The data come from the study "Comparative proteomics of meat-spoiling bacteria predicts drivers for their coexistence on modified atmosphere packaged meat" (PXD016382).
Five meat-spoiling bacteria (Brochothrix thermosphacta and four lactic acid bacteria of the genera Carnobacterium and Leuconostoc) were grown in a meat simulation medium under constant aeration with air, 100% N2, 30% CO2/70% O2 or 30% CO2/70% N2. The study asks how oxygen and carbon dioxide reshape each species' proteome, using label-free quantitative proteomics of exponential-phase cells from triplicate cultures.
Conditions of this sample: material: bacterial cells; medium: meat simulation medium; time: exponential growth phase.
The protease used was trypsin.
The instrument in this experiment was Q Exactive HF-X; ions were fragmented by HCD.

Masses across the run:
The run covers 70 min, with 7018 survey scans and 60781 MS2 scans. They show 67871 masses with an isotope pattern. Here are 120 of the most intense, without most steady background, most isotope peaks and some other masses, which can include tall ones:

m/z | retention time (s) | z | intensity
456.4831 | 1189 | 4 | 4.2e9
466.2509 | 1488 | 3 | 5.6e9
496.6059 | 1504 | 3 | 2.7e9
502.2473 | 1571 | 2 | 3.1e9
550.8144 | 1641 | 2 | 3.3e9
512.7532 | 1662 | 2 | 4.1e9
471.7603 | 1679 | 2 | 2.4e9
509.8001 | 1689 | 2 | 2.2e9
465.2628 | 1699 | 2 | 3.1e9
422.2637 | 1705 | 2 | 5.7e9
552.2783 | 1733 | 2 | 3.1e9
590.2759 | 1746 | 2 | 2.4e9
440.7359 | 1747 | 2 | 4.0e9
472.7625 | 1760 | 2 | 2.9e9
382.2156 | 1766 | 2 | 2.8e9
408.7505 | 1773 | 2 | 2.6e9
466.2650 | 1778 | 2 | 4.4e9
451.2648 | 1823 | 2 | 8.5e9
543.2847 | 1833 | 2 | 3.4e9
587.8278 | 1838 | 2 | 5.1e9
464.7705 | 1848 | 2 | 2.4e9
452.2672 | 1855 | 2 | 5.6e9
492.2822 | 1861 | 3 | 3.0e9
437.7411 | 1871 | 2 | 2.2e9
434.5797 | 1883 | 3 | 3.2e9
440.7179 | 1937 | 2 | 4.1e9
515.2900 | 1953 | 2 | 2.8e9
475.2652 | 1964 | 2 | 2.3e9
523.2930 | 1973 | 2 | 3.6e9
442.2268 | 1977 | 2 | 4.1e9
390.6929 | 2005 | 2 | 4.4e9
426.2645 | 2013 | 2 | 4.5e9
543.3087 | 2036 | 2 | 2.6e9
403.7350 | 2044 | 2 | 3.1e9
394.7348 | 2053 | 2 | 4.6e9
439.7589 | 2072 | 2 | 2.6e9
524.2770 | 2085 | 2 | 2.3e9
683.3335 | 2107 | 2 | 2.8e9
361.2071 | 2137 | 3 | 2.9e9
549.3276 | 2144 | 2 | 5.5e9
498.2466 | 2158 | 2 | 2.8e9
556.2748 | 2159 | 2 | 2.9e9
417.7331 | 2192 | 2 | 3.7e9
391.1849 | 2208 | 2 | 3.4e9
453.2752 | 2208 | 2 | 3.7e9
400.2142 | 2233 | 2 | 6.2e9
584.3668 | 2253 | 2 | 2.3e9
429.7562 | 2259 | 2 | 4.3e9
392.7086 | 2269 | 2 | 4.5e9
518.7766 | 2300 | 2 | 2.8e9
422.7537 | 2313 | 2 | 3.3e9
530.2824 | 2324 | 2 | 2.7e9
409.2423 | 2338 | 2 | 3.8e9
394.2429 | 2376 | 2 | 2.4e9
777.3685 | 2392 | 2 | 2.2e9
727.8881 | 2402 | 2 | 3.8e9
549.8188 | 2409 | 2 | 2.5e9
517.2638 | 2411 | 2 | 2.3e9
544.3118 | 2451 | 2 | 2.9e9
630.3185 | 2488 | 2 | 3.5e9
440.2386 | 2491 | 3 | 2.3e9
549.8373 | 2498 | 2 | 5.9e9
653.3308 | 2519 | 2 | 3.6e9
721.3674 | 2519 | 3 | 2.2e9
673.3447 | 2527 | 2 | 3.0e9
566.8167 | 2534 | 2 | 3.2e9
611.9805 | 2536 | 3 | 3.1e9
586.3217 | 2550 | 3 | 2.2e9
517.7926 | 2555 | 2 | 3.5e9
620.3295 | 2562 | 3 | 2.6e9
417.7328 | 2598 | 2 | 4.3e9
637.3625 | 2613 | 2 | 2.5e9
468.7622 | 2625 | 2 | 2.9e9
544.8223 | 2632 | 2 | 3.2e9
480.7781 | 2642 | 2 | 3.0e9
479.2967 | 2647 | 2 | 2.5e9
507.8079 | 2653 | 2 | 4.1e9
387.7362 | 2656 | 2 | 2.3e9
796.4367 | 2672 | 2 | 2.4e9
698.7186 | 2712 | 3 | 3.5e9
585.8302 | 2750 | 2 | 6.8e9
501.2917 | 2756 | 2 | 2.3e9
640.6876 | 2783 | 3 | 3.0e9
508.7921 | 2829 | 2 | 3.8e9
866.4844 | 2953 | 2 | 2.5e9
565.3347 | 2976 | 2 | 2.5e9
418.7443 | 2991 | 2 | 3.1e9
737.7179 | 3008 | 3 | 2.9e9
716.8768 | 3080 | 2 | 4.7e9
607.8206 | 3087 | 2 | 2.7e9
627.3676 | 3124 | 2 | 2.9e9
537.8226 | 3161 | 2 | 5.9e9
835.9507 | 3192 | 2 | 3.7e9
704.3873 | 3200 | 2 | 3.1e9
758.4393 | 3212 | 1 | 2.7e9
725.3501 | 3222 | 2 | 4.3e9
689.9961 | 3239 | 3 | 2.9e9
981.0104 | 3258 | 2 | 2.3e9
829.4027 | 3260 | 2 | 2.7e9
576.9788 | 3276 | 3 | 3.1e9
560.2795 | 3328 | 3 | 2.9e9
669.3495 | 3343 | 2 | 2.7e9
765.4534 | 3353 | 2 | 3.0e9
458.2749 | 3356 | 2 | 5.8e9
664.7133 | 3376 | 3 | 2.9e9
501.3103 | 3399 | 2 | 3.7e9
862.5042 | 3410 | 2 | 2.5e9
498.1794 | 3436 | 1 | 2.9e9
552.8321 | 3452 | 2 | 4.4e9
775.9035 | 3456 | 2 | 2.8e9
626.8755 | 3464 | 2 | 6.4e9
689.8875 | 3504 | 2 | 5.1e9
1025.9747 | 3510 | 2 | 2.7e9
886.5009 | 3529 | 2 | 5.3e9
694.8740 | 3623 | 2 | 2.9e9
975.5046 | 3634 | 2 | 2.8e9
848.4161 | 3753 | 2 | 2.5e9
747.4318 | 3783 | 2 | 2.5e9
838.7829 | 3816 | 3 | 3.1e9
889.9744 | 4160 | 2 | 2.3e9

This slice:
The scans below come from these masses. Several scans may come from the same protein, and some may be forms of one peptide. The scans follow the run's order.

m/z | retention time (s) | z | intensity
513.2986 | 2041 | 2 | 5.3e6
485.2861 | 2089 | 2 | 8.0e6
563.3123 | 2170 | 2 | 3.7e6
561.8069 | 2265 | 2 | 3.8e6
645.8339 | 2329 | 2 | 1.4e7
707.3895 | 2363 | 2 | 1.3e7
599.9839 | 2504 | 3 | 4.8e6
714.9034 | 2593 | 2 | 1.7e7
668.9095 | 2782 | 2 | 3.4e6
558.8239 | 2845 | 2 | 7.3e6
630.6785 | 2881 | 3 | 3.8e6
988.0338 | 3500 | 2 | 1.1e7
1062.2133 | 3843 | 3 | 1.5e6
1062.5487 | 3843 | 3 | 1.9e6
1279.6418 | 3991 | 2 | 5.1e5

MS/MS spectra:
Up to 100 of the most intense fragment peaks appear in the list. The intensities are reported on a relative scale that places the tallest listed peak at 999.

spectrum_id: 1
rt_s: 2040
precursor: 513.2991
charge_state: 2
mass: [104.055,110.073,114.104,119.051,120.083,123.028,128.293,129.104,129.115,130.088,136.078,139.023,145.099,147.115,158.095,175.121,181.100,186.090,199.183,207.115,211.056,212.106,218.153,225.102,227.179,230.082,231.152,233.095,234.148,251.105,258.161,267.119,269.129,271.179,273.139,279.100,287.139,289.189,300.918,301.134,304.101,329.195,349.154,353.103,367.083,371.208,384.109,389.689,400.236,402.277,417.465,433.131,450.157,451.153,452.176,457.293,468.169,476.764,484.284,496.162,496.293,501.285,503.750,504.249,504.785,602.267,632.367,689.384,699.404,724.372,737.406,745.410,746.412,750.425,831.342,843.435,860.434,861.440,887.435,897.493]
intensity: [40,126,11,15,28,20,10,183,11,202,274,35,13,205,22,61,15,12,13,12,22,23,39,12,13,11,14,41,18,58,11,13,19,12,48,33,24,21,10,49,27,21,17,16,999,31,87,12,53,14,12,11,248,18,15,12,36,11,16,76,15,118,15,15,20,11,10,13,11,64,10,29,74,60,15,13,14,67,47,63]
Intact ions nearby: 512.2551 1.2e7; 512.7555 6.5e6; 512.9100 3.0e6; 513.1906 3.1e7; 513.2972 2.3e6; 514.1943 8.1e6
Call: KFGYQIAAK (almost certain)
From: PASTA domain-containing protein (KII88_03800, A0AB35FYF2)
Peak assignments:
m/z 147.115: y1
m/z 218.153: y2
m/z 289.189: y3
m/z 402.277: y4
m/z 750.425: y7
m/z 897.493: y8
m/z 737.406: b6
m/z 129.104: y1-H2O
m/z 130.088: y1-NH3
m/z 271.179: y3-H2O
m/z 258.161: b2-H2O
m/z 504.785: p-NH3++
m/z 349.154: internal GYQ
m/z 120.083: F immonium
m/z 136.078: Y immonium

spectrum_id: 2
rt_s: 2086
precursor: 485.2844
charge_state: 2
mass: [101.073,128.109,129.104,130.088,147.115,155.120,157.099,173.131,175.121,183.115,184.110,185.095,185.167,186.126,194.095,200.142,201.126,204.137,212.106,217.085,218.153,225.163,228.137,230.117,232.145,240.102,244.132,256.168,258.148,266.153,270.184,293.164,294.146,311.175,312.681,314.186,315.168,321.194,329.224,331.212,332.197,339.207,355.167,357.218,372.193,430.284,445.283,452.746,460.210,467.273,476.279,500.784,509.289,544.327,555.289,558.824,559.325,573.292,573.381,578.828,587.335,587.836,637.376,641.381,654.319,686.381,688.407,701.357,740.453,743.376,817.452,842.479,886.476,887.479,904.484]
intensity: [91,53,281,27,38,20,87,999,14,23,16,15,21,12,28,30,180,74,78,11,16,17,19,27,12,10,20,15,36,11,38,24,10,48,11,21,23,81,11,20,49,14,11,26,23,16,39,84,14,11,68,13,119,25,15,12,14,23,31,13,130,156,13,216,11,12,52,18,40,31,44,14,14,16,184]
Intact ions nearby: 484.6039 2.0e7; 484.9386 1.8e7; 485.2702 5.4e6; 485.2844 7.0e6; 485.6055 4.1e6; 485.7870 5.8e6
Call: QTVPNVVGR (almost certain)
From: PASTA domain-containing protein (KII88_03800, A0AB35FYF2)
Peak assignments:
m/z 175.121: y1
m/z 232.145: y2
m/z 331.212: y3
m/z 430.284: y4
m/z 544.327: y5
m/z 641.381: y6
m/z 321.194: y6++
m/z 740.453: y7
m/z 230.117: b2
m/z 314.186: y3-NH3
m/z 312.681: y6-NH3++
m/z 212.106: b2-H2O
m/z 311.175: b3-H2O
m/z 101.073: a1
m/z 476.279: p-H2O++

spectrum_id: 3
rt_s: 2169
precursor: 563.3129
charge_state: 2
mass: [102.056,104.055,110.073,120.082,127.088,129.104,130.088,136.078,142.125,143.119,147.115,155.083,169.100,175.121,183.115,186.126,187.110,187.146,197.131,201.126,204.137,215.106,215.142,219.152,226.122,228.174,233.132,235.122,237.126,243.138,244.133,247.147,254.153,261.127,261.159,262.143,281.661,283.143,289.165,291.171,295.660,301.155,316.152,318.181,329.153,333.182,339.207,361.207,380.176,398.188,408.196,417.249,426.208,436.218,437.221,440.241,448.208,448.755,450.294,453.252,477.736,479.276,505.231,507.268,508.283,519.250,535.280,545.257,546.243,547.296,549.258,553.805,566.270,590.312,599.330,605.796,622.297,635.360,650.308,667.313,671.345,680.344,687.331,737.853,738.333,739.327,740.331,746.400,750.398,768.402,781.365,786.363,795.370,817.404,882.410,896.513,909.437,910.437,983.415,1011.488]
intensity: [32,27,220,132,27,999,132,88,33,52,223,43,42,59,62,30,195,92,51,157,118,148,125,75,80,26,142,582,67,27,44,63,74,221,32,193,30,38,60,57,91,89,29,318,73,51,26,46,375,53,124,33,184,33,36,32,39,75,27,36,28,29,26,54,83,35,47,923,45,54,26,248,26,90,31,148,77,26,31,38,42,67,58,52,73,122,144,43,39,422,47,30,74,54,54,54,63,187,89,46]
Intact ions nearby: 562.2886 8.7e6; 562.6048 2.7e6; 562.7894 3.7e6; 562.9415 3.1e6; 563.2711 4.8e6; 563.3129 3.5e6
Call: EVKPYFVDK as its M+1 isotope (almost certain)
From: PASTA domain-containing protein (KII88_03800, A0AB35FYF2)
Peak assignments:
m/z 147.115: y1
m/z 262.143: y2
m/z 508.283: y4
m/z 671.345: y5
m/z 768.402: y6
m/z 448.755: y7++
m/z 129.104: y1-H2O
m/z 130.088: y1-NH3
m/z 244.133: y2-H2O
m/z 750.398: y6-H2O
m/z 440.241: y7-NH3++
m/z 339.207: b3-H2O
m/z 599.330: b5-H2O
m/z 746.400: b6-H2O
m/z 102.056: a1
m/z 201.126: a2
m/z 553.805: p-H2O++
m/z 120.082: F immonium
m/z 136.078: Y immonium

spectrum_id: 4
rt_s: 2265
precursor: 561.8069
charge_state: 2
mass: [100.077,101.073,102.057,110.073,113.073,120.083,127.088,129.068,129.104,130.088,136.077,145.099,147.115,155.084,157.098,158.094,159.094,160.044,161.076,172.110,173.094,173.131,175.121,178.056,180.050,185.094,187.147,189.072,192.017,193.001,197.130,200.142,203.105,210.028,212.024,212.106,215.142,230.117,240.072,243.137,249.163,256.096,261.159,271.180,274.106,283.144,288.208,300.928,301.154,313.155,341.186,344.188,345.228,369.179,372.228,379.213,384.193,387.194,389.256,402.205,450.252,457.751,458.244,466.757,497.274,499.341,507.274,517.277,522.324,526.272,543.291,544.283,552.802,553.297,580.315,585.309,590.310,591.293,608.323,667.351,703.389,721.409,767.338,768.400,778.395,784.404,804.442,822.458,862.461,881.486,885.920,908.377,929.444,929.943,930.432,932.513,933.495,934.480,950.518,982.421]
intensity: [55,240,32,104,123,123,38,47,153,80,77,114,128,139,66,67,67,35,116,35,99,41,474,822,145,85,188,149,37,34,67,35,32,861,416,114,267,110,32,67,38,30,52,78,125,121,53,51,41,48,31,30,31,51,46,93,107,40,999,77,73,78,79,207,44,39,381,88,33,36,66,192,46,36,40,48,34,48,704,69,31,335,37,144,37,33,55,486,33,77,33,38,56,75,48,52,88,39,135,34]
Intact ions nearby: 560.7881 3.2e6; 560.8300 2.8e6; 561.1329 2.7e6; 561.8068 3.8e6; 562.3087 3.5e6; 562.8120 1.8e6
Call: ATQTLTGAGFR (almost certain)
From: PASTA domain-containing protein (KII88_03800, A0AB35FYF2)
Peak assignments:
m/z 175.121: y1
m/z 379.213: y3
m/z 450.252: y4
m/z 507.274: y5
m/z 608.323: y6
m/z 721.409: y7
m/z 822.458: y8
m/z 950.518: y9
m/z 173.094: b2
m/z 301.154: b3
m/z 402.205: b4
m/z 158.094: y1-NH3
m/z 590.310: y6-H2O
m/z 591.293: y6-NH3
m/z 804.442: y8-H2O
m/z 932.513: y9-H2O
m/z 933.495: y9-NH3
m/z 466.757: y9-H2O++
m/z 517.277: y10-H2O++
m/z 155.084: b2-H2O
m/z 283.144: b3-H2O
m/z 384.193: b4-H2O
m/z 497.274: b5-H2O
m/z 145.099: a2
m/z 552.802: p-H2O++
m/z 553.297: p-NH3++
m/z 212.106: internal TGA-H2O
m/z 230.117: internal TGA
m/z 101.073: Q immonium
m/z 120.083: F immonium

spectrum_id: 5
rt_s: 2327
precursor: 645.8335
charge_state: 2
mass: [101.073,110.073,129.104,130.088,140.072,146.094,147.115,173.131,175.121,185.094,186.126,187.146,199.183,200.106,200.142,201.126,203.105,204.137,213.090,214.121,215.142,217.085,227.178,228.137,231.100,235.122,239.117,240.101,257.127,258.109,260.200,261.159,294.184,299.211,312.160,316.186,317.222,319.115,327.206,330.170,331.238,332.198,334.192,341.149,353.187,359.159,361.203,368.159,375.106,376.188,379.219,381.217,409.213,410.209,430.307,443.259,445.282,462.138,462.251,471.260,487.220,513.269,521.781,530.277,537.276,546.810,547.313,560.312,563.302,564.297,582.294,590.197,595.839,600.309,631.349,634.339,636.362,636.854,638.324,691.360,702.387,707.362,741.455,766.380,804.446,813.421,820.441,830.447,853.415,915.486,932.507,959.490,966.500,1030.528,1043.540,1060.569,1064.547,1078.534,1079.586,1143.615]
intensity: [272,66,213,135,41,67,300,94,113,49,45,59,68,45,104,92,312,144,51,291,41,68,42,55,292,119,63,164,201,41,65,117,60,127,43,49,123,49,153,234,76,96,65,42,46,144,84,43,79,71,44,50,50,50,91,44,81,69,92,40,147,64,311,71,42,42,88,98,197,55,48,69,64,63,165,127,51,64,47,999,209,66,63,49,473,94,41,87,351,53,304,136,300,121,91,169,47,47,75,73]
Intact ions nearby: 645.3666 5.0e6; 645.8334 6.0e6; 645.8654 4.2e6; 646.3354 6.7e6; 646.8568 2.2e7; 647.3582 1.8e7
Call: TEQQLGATTWR (almost certain)
From: PASTA domain-containing protein (KII88_03800, A0AB35FYF2)
Peak assignments:
m/z 175.121: y1
m/z 361.203: y2
m/z 462.251: y3
m/z 563.302: y4
m/z 634.339: y5
m/z 691.360: y6
m/z 804.446: y7
m/z 932.507: y8
m/z 1060.569: y9
m/z 231.100: b2
m/z 359.159: b3
m/z 487.220: b4
m/z 600.309: b5
m/z 915.486: y8-NH3
m/z 1043.540: y9-NH3
m/z 521.781: y9-H2O++
m/z 213.090: b2-H2O
m/z 341.149: b3-H2O
m/z 582.294: b5-H2O
m/z 203.105: a2
m/z 101.073: Q immonium

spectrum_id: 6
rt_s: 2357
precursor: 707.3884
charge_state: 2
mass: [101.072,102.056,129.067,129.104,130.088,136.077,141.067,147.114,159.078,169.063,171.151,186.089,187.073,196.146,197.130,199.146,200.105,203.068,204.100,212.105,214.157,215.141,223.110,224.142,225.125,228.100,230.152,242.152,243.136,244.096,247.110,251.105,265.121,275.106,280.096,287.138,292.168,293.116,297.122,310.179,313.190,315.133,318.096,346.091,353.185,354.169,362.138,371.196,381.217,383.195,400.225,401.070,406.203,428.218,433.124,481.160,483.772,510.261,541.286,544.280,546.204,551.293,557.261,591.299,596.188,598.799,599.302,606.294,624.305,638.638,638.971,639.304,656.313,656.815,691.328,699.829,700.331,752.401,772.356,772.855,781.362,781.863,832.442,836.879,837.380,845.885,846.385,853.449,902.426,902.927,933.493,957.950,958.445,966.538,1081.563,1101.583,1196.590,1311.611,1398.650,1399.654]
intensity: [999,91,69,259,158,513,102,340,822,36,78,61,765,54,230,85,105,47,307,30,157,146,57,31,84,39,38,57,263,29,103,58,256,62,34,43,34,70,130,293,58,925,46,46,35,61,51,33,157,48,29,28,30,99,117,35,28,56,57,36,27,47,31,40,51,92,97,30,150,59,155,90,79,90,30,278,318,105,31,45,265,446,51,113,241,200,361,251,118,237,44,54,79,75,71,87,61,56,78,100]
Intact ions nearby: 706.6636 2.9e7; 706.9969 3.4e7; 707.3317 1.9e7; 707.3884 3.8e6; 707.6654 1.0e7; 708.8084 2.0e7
Call: VVNPATGAIMQQGK (highly likely)
From: PASTA domain-containing protein (KII88_03800, A0AB35FYF2)
Peak assignments:
m/z 147.114: y1
m/z 591.299: y5
m/z 832.442: y8
m/z 933.493: y9
m/z 1101.583: y11
m/z 551.293: y11++
m/z 199.146: b2
m/z 313.190: b3
m/z 129.104: y1-H2O
m/z 130.088: y1-NH3
m/z 171.151: a2
m/z 101.072: Q immonium
Probable second peptide in the scan: DAQIEYSDDDITKNEAYK, charge 3, m/z 706.66; its peaks: b2 187.073, y2 310.179, b3 315.133, y3 381.217, b4 428.218, y4 510.261, b5 557.261, y5 624.305, y6 752.401, y7 853.449, y8 966.538, y9 1081.563, y10 1196.590, y11 1311.611, y12 1398.650

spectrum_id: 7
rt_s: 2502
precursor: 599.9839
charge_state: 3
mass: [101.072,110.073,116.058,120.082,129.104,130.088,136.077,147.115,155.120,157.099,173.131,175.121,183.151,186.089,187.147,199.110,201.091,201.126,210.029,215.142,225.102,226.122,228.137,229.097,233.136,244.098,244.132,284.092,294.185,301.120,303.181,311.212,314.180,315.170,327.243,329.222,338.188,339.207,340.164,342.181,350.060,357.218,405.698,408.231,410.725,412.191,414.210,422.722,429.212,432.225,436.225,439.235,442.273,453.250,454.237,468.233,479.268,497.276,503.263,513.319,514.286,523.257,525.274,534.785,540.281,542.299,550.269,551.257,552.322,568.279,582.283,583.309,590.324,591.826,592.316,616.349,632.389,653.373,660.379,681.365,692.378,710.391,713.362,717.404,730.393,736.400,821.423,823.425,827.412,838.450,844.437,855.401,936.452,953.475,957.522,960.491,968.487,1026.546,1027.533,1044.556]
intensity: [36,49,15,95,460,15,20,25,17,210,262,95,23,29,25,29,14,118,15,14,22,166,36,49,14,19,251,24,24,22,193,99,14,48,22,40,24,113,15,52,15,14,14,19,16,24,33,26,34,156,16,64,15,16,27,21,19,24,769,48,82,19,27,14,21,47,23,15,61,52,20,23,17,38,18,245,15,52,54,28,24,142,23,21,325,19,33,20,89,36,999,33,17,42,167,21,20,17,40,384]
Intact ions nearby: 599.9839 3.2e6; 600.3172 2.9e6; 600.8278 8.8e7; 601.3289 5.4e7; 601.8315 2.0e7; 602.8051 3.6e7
Call: KVVDAFGQDQGTLTYR (highly likely)
From: PASTA domain-containing protein (KII88_03800, A0AB35FYF2)
Peak assignments:
m/z 175.121: y1
m/z 338.188: y2
m/z 439.235: y3
m/z 552.322: y4
m/z 653.373: y5
m/z 710.391: y6
m/z 838.450: y7
m/z 953.475: y8
m/z 327.243: b3
m/z 442.273: b4
m/z 660.379: b6
m/z 717.404: b7
m/z 960.491: b9
m/z 692.378: y6-H2O
m/z 821.423: y7-NH3
m/z 410.725: y7-H2O++
m/z 936.452: y8-NH3
m/z 468.233: y8-H2O++
m/z 155.120: b3-H2O++
m/z 632.389: a6
m/z 101.072: Q immonium
m/z 120.082: F immonium
m/z 136.077: Y immonium

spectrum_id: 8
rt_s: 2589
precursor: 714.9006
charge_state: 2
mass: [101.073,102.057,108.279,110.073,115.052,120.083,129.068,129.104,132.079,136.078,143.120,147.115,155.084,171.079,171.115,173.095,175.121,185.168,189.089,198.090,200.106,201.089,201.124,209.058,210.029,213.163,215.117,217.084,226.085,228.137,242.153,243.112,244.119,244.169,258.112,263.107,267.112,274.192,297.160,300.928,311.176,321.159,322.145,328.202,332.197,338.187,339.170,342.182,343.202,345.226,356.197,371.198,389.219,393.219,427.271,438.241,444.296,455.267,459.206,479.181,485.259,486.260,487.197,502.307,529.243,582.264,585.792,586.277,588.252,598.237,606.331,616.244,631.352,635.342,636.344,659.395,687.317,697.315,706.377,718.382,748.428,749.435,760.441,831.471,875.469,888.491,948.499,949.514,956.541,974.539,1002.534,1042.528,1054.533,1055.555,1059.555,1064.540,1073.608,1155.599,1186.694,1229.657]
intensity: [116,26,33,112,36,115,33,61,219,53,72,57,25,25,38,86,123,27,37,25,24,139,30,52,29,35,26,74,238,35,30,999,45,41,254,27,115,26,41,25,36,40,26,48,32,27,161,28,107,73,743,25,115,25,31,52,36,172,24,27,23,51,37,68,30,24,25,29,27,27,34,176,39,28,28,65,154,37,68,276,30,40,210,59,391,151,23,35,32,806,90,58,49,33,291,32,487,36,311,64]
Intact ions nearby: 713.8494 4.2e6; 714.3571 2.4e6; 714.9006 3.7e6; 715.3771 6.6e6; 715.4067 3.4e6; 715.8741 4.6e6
Call: NQLVVDTSQVAVR (almost certain)
From: PASTA domain-containing protein (KII88_03800, A0AB35FYF2)
Peak assignments:
m/z 175.121: y1
m/z 274.192: y2
m/z 345.226: y3
m/z 444.296: y4
m/z 659.395: y6
m/z 760.441: y7
m/z 875.469: y8
m/z 438.241: y8++
m/z 974.539: y9
m/z 1073.608: y10
m/z 1186.694: y11
m/z 243.112: b2
m/z 356.197: b3
m/z 455.267: b4
m/z 427.271: y4-NH3
m/z 226.085: b2-NH3
m/z 338.187: b3-H2O
m/z 339.170: b3-NH3
m/z 215.117: a2
m/z 328.202: a3
m/z 143.120: internal VA-CO
m/z 171.079: internal TS-H2O
m/z 171.115: internal VA
m/z 185.168: internal LV-CO
m/z 189.089: internal TS
m/z 213.163: internal LV
m/z 217.084: internal DT
m/z 228.137: internal QV
m/z 242.153: internal QL
m/z 101.073: Q immonium
Probable second peptide in the scan: AEGLGNGISELGGQK, charge 2, m/z 715.38; its peaks: y1 147.115, b2 201.089, b3 258.112, y3 332.197, b4 371.198, y4 389.219, y5 502.307, y6 631.352, y7 718.382, y8 831.471, y9 888.491, y10 1002.534, y11 1059.555, y13 1229.657

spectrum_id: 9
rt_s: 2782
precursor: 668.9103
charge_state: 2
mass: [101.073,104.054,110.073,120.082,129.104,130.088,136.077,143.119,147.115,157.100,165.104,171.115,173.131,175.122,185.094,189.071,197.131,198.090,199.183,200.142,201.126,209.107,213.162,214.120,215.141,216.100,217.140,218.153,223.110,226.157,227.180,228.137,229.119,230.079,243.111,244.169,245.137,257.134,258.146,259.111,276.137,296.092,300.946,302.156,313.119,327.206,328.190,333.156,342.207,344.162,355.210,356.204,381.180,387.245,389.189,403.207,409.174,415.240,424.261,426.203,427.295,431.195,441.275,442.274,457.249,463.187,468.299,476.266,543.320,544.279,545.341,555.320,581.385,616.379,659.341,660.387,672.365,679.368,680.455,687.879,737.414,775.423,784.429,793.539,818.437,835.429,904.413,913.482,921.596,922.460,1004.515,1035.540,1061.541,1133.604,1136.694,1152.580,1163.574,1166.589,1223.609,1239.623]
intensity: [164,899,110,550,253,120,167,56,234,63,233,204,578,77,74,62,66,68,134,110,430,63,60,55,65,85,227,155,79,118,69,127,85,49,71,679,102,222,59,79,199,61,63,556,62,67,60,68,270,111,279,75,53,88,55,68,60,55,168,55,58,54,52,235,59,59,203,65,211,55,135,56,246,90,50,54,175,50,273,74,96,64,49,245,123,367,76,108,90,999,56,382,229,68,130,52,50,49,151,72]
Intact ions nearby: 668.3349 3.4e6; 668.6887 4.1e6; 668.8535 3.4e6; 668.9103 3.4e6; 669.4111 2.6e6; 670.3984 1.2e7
Call: SLTNQLVILHAK (almost certain)
From: PASTA domain-containing protein (KII88_03800, A0AB35FYF2)
Peak assignments:
m/z 147.115: y1
m/z 218.153: y2
m/z 355.210: y3
m/z 468.299: y4
m/z 581.385: y5
m/z 680.455: y6
m/z 793.539: y7
m/z 921.596: y8
m/z 1136.694: y10
m/z 201.126: b2
m/z 544.279: b5
m/z 129.104: y1-H2O
m/z 130.088: y1-NH3
m/z 200.142: y2-H2O
m/z 173.131: a2
m/z 344.162: internal TNQ
m/z 457.249: internal LTNQ
m/z 101.073: Q immonium
m/z 110.073: H immonium
Probable second peptide in the scan: FQGWSDAPLTSK, charge 2, m/z 668.84; its peaks: b2 276.137, y6 616.379, y8 818.437, y9 1004.515, y10 1061.541

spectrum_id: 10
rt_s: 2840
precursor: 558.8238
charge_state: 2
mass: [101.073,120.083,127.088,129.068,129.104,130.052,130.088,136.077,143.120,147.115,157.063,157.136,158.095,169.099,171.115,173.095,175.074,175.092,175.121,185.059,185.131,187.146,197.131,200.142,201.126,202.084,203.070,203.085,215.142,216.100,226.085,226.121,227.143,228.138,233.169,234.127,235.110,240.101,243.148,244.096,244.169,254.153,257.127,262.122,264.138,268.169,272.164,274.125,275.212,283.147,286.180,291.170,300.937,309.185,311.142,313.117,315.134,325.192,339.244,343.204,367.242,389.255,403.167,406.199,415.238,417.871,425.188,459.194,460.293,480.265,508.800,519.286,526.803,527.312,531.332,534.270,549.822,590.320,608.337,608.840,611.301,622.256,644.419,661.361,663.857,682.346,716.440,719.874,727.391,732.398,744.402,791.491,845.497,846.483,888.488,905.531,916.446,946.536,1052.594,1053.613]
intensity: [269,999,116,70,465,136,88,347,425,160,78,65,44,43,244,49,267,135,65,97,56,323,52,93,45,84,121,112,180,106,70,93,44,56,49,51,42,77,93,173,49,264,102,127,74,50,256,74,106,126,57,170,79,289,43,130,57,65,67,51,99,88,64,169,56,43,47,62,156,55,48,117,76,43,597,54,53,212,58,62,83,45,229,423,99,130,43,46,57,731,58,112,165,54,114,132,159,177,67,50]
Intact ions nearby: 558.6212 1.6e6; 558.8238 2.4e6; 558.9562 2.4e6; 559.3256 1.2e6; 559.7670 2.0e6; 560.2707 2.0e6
Call: GITLAAAIDSGK (almost certain)
From: PASTA domain-containing protein (KII88_03800, A0AB35FYF2)
Peak assignments:
m/z 147.115: y1
m/z 291.170: y3
m/z 406.199: y4
m/z 519.286: y5
m/z 590.320: y6
m/z 661.361: y7
m/z 732.398: y8
m/z 946.536: y10
m/z 171.115: b2
m/z 272.164: b3
m/z 129.104: y1-H2O
m/z 130.088: y1-NH3
m/z 254.153: b3-H2O
m/z 367.242: b4-H2O
m/z 143.120: a2
m/z 244.169: a3
m/z 549.822: p-H2O++
m/z 268.169: internal TLA-H2O
m/z 286.180: internal TLA
Probable second peptide in the scan: DSQQYFNFIAANKK, charge 3, m/z 558.62; its peaks: b2 203.070, y2 275.212, y3 389.255, y4 460.293, y5 531.332, b5 622.256, y6 644.419, y7 791.491, y8 905.531

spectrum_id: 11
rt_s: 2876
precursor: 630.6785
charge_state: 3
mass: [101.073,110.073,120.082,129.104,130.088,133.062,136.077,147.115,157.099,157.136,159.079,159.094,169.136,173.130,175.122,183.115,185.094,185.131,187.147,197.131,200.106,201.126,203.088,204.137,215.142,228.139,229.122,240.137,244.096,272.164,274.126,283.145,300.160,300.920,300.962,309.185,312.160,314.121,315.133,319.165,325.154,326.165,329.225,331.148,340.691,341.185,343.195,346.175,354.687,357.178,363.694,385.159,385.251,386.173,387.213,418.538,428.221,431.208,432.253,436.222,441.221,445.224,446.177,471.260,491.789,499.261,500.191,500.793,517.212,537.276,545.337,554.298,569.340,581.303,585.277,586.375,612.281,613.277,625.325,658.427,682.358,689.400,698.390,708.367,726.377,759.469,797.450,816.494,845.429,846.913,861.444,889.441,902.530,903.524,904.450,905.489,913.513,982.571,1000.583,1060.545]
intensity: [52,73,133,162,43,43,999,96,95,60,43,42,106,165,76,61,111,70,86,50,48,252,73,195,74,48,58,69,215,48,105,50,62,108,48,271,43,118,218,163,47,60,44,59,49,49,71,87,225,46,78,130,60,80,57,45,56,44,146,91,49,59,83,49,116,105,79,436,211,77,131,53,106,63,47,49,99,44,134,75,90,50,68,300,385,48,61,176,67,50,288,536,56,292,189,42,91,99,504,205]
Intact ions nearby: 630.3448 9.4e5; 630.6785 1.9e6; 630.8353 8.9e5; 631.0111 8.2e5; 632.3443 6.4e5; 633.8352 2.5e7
Call: WRPNATYPSGTLLIDGK as its M+1 isotope (almost certain)
From: PASTA domain-containing protein (KII88_03800, A0AB35FYF2)
Peak assignments:
m/z 147.115: y1
m/z 204.137: y2
m/z 319.165: y3
m/z 432.253: y4
m/z 545.337: y5
m/z 658.427: y6
m/z 759.469: y7
m/z 816.494: y8
m/z 903.524: y9
m/z 1000.583: y10
m/z 500.793: y10++
m/z 343.195: b2
m/z 625.325: b5
m/z 726.377: b6
m/z 363.694: b6++
m/z 889.441: b7
m/z 445.224: b7++
m/z 129.104: y1-H2O
m/z 130.088: y1-NH3
m/z 982.571: y10-H2O
m/z 491.789: y10-H2O++
m/z 326.165: b2-NH3
m/z 708.367: b6-H2O
m/z 354.687: b6-H2O++
m/z 436.222: b7-H2O++
m/z 861.444: a7
m/z 157.099: internal PS-CO
m/z 159.079: internal GT
m/z 185.094: internal PS
m/z 187.147: internal TL-CO
m/z 197.131: internal TL-H2O
m/z 201.126: internal ID-CO
m/z 215.142: internal TL
m/z 229.122: internal ID
m/z 272.164: internal GTL
m/z 283.145: internal PNA
m/z 385.251: internal GTLL
m/z 569.340: internal PSGTLL
m/z 136.077: Y immonium
m/z 159.094: W immonium

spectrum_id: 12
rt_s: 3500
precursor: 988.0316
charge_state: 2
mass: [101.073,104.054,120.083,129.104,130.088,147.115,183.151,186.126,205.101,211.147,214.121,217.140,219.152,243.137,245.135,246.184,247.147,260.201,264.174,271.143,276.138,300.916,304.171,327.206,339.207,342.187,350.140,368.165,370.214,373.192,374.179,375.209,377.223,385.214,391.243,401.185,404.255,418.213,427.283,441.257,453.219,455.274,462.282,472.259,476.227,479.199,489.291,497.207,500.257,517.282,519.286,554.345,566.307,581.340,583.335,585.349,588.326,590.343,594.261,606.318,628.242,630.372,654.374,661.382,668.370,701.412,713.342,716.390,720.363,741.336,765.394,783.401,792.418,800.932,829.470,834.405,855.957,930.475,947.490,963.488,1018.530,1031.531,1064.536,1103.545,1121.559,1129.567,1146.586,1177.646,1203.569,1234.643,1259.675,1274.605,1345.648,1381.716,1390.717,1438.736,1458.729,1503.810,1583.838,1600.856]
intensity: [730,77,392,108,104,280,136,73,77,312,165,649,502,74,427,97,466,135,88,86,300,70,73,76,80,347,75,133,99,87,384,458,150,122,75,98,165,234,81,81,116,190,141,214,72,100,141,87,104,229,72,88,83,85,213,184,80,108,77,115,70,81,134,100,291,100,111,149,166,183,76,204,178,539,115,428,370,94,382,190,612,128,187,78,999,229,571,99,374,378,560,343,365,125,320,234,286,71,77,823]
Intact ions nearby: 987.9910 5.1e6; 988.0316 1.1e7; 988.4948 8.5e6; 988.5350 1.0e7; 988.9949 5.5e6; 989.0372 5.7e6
Call: VFQPLMLQALNNSDSAVK (almost certain)
From: PASTA domain-containing protein (KII88_03800, A0AB35FYF2)
Peak assignments:
m/z 147.115: y1
m/z 246.184: y2
m/z 404.255: y4
m/z 519.286: y5
m/z 606.318: y6
m/z 720.363: y7
m/z 834.405: y8
m/z 947.490: y9
m/z 1018.530: y10
m/z 1146.586: y11
m/z 1259.675: y12
m/z 1390.717: y13
m/z 1503.810: y14
m/z 1600.856: y15
m/z 800.932: y15++
m/z 247.147: b2
m/z 375.209: b3
m/z 472.259: b4
m/z 585.349: b5
m/z 716.390: b6
m/z 829.470: b7
m/z 129.104: y1-H2O
m/z 130.088: y1-NH3
m/z 1129.567: y11-NH3
m/z 1583.838: y15-NH3
m/z 792.418: y15-NH3++
m/z 855.957: y16-H2O++
m/z 219.152: a2
m/z 183.151: internal PL-CO
m/z 211.147: internal PL
m/z 276.138: internal FQ
m/z 339.207: internal QPL
m/z 342.187: internal PLM
m/z 373.192: internal FQP
m/z 455.274: internal PLML
m/z 583.335: internal PLMLQ
m/z 654.374: internal PLMLQA
m/z 101.073: Q immonium
m/z 104.054: M immonium
m/z 120.083: F immonium
Probable second peptide in the scan: MIEYGFIGTGNMAQAMIK, charge 2, m/z 987.98; its peaks: b2 245.135, y2 260.201, b3 374.179, y3 391.243, y4 462.282, y5 590.343, y6 661.382, b6 741.336, y9 963.488, y10 1064.536, y11 1121.559, y12 1234.643, y13 1381.716, y14 1438.736

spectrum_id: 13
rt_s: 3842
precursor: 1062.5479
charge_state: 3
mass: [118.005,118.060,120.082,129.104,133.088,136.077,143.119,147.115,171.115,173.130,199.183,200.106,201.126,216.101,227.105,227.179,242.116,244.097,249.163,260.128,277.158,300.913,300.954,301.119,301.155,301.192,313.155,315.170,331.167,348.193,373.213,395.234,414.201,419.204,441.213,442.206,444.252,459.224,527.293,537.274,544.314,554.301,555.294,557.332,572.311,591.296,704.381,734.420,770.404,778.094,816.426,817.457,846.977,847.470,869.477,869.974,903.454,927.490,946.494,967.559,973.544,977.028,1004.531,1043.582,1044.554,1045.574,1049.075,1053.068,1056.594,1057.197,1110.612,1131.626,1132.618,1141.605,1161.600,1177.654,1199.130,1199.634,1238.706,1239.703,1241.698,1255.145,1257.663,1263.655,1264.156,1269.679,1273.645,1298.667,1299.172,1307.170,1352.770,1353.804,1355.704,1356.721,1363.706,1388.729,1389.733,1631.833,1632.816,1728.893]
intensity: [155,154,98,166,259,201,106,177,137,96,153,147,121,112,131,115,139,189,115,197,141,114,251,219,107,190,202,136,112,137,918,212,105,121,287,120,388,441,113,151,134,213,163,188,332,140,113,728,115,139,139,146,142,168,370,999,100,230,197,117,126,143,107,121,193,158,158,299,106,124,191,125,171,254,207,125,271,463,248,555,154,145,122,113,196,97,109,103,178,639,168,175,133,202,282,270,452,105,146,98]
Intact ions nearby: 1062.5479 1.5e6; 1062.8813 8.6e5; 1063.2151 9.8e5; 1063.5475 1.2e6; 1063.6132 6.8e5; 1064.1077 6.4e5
Call: TGTAQISEN[Deamidated]GQYLQGLNNAIHSVMVLAPEK as its M+1 isotope (highly likely)
From: PASTA domain-containing protein (KII88_03800, A0AB35FYF2)
Peak assignments:
m/z 147.115: y1
m/z 373.213: y3
m/z 444.252: y4
m/z 557.332: y5
m/z 973.544: y9
m/z 1110.612: y10
m/z 846.977: y16++
m/z 1049.075: y19++
m/z 1141.605: y21++
m/z 1199.130: y22++
m/z 1263.655: y23++
m/z 1307.170: y24++
m/z 1363.706: y25++
m/z 260.128: b3
m/z 331.167: b4
m/z 459.224: b5
m/z 572.311: b6
m/z 129.104: y1-H2O
m/z 869.477: y8-NH3
m/z 1132.618: y21-H2O++
m/z 1255.145: y23-NH3++
m/z 1298.667: y24-NH3++
m/z 242.116: b3-H2O
m/z 313.155: b4-H2O
m/z 441.213: b5-H2O
m/z 554.301: b6-H2O
m/z 544.314: a6
m/z 301.119: internal N[Deamidated]GQ
m/z 301.155: internal TAQ
m/z 136.077: Y immonium
m/z 1199.634: y22++ isotope
m/z 1264.156: y23++ isotope
m/z 1299.172: y24-NH3++ isotope

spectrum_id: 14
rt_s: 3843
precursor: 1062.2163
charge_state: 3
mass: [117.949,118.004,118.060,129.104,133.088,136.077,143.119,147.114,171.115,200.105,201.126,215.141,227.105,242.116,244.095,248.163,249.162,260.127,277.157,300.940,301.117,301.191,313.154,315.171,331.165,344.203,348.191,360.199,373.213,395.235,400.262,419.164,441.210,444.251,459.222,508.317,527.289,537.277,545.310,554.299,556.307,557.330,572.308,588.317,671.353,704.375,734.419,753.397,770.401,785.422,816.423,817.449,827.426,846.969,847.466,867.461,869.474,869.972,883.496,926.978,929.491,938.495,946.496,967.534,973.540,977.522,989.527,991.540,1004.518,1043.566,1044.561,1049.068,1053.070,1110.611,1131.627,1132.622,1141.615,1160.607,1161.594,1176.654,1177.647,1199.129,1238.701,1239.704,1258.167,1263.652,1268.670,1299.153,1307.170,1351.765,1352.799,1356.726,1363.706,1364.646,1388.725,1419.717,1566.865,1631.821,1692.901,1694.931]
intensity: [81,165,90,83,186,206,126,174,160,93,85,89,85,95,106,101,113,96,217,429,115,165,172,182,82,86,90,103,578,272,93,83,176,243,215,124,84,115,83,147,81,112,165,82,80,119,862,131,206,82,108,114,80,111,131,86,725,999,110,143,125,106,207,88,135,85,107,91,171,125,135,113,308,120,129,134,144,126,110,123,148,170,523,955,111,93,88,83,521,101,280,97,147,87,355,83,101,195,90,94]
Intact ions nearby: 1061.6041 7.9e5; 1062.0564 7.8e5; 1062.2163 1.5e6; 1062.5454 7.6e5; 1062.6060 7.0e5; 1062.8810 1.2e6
Call: TGTAQISEN[Deamidated]GQYLQGLNNAIHSVMVLAPEK (almost certain)
From: PASTA domain-containing protein (KII88_03800, A0AB35FYF2)
Peak assignments:
m/z 147.114: y1
m/z 373.213: y3
m/z 444.251: y4
m/z 557.330: y5
m/z 973.540: y9
m/z 1110.611: y10
m/z 846.969: y16++
m/z 967.534: y18++
m/z 1049.068: y19++
m/z 1141.615: y21++
m/z 1199.129: y22++
m/z 1263.652: y23++
m/z 1307.170: y24++
m/z 1363.706: y25++
m/z 260.127: b3
m/z 331.165: b4
m/z 459.222: b5
m/z 572.308: b6
m/z 1364.646: b13
m/z 129.104: y1-H2O
m/z 753.397: y14-NH3++
m/z 1132.622: y21-H2O++
m/z 242.116: b3-H2O
m/z 313.154: b4-H2O
m/z 441.210: b5-H2O
m/z 554.299: b6-H2O
m/z 301.117: internal N[Deamidated]GQ
m/z 344.203: internal MVL
m/z 136.077: Y immonium
m/z 847.466: y16++ isotope

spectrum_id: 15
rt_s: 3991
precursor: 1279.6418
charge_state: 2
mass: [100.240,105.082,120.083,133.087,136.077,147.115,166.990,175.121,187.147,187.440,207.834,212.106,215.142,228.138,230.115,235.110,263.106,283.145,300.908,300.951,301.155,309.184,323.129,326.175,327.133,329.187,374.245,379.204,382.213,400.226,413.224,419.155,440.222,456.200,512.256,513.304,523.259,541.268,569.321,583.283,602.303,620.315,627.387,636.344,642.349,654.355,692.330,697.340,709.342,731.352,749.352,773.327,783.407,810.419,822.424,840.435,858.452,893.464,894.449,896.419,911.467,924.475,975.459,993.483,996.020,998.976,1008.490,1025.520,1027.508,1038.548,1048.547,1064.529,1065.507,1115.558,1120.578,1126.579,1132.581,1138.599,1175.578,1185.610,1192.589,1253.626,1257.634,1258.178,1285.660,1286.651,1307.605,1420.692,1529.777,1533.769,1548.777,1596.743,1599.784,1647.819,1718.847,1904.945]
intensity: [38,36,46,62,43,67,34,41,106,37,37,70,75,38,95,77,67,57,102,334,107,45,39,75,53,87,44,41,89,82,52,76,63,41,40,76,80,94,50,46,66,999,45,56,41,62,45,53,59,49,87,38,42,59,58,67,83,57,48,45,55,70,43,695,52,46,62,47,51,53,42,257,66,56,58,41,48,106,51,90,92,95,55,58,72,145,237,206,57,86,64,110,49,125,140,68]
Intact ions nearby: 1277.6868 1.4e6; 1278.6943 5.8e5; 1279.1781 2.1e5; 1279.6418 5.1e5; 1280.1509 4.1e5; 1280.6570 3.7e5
Call: TINPDLWANLLDQAPFEPGSTMK (highly likely)
From: PASTA domain-containing protein (KII88_03800, A0AB35FYF2)
Peak assignments:
m/z 147.115: y1
m/z 379.204: y3
m/z 523.259: y5
m/z 620.315: y6
m/z 749.352: y7
m/z 896.419: y8
m/z 993.483: y9
m/z 1064.529: y10
m/z 1192.589: y11
m/z 1307.605: y12
m/z 1420.692: y13
m/z 1533.769: y14
m/z 1647.819: y15
m/z 1718.847: y16
m/z 1904.945: y17
m/z 1115.558: y20++
m/z 215.142: b2
m/z 329.187: b3
m/z 541.268: b5
m/z 654.355: b6
m/z 840.435: b7
m/z 911.467: b8
m/z 1025.520: b9
m/z 1138.599: b10
m/z 602.303: y6-H2O
m/z 731.352: y7-H2O
m/z 975.459: y9-H2O
m/z 636.344: b6-H2O
m/z 822.424: b7-H2O
m/z 893.464: b8-H2O
m/z 894.449: b8-NH3
m/z 1008.490: b9-NH3
m/z 1120.578: b10-H2O
m/z 1548.777: b14-NH3
m/z 187.147: a2
m/z 212.106: internal NP
m/z 228.138: internal IN
m/z 326.175: internal PDL
m/z 327.133: internal NPD
m/z 440.222: internal INPD
m/z 512.256: internal PDLW
m/z 697.340: internal PDLWAN
m/z 120.083: F immonium

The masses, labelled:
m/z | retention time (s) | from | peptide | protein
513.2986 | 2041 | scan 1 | KFGYQIAAK | PASTA domain-containing protein (A0AB35FYF2)
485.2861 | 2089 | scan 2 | QTVPNVVGR | PASTA domain-containing protein (A0AB35FYF2)
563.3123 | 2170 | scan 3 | EVKPYFVDK as its M+1 isotope | PASTA domain-containing protein (A0AB35FYF2)
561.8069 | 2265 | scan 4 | ATQTLTGAGFR | PASTA domain-containing protein (A0AB35FYF2)
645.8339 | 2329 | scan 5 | TEQQLGATTWR | PASTA domain-containing protein (A0AB35FYF2)
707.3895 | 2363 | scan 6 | VVNPATGAIMQQGK | PASTA domain-containing protein (A0AB35FYF2)
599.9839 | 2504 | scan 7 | KVVDAFGQDQGTLTYR | PASTA domain-containing protein (A0AB35FYF2)
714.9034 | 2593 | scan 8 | NQLVVDTSQVAVR | PASTA domain-containing protein (A0AB35FYF2)
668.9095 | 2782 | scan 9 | SLTNQLVILHAK | PASTA domain-containing protein (A0AB35FYF2)
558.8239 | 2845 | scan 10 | GITLAAAIDSGK | PASTA domain-containing protein (A0AB35FYF2)
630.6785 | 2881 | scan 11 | WRPNATYPSGTLLIDGK as its M+1 isotope | PASTA domain-containing protein (A0AB35FYF2)
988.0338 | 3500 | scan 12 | VFQPLMLQALNNSDSAVK | PASTA domain-containing protein (A0AB35FYF2)
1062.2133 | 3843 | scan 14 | TGTAQISEN[Deamidated]GQYLQGLNNAIHSVMVLAPEK | PASTA domain-containing protein (A0AB35FYF2)
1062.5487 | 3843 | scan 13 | TGTAQISEN[Deamidated]GQYLQGLNNAIHSVMVLAPEK as its M+1 isotope | PASTA domain-containing protein (A0AB35FYF2)
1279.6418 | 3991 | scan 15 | TINPDLWANLLDQAPFEPGSTMK | PASTA domain-containing protein (A0AB35FYF2)

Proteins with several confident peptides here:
- Scans 1, 2, 3, 4, 5, 6, 7, 8, 9, 10, 11, 12, 13, 14 and 15: 14 peptides of PASTA domain-containing protein (KII88_03800, A0AB35FYF2). These scans cover residues 310-377, 391-401, 462-484, 522-560, 588-605, 611-619, 624-634, 655-666 and 709-721 of its 726 residues.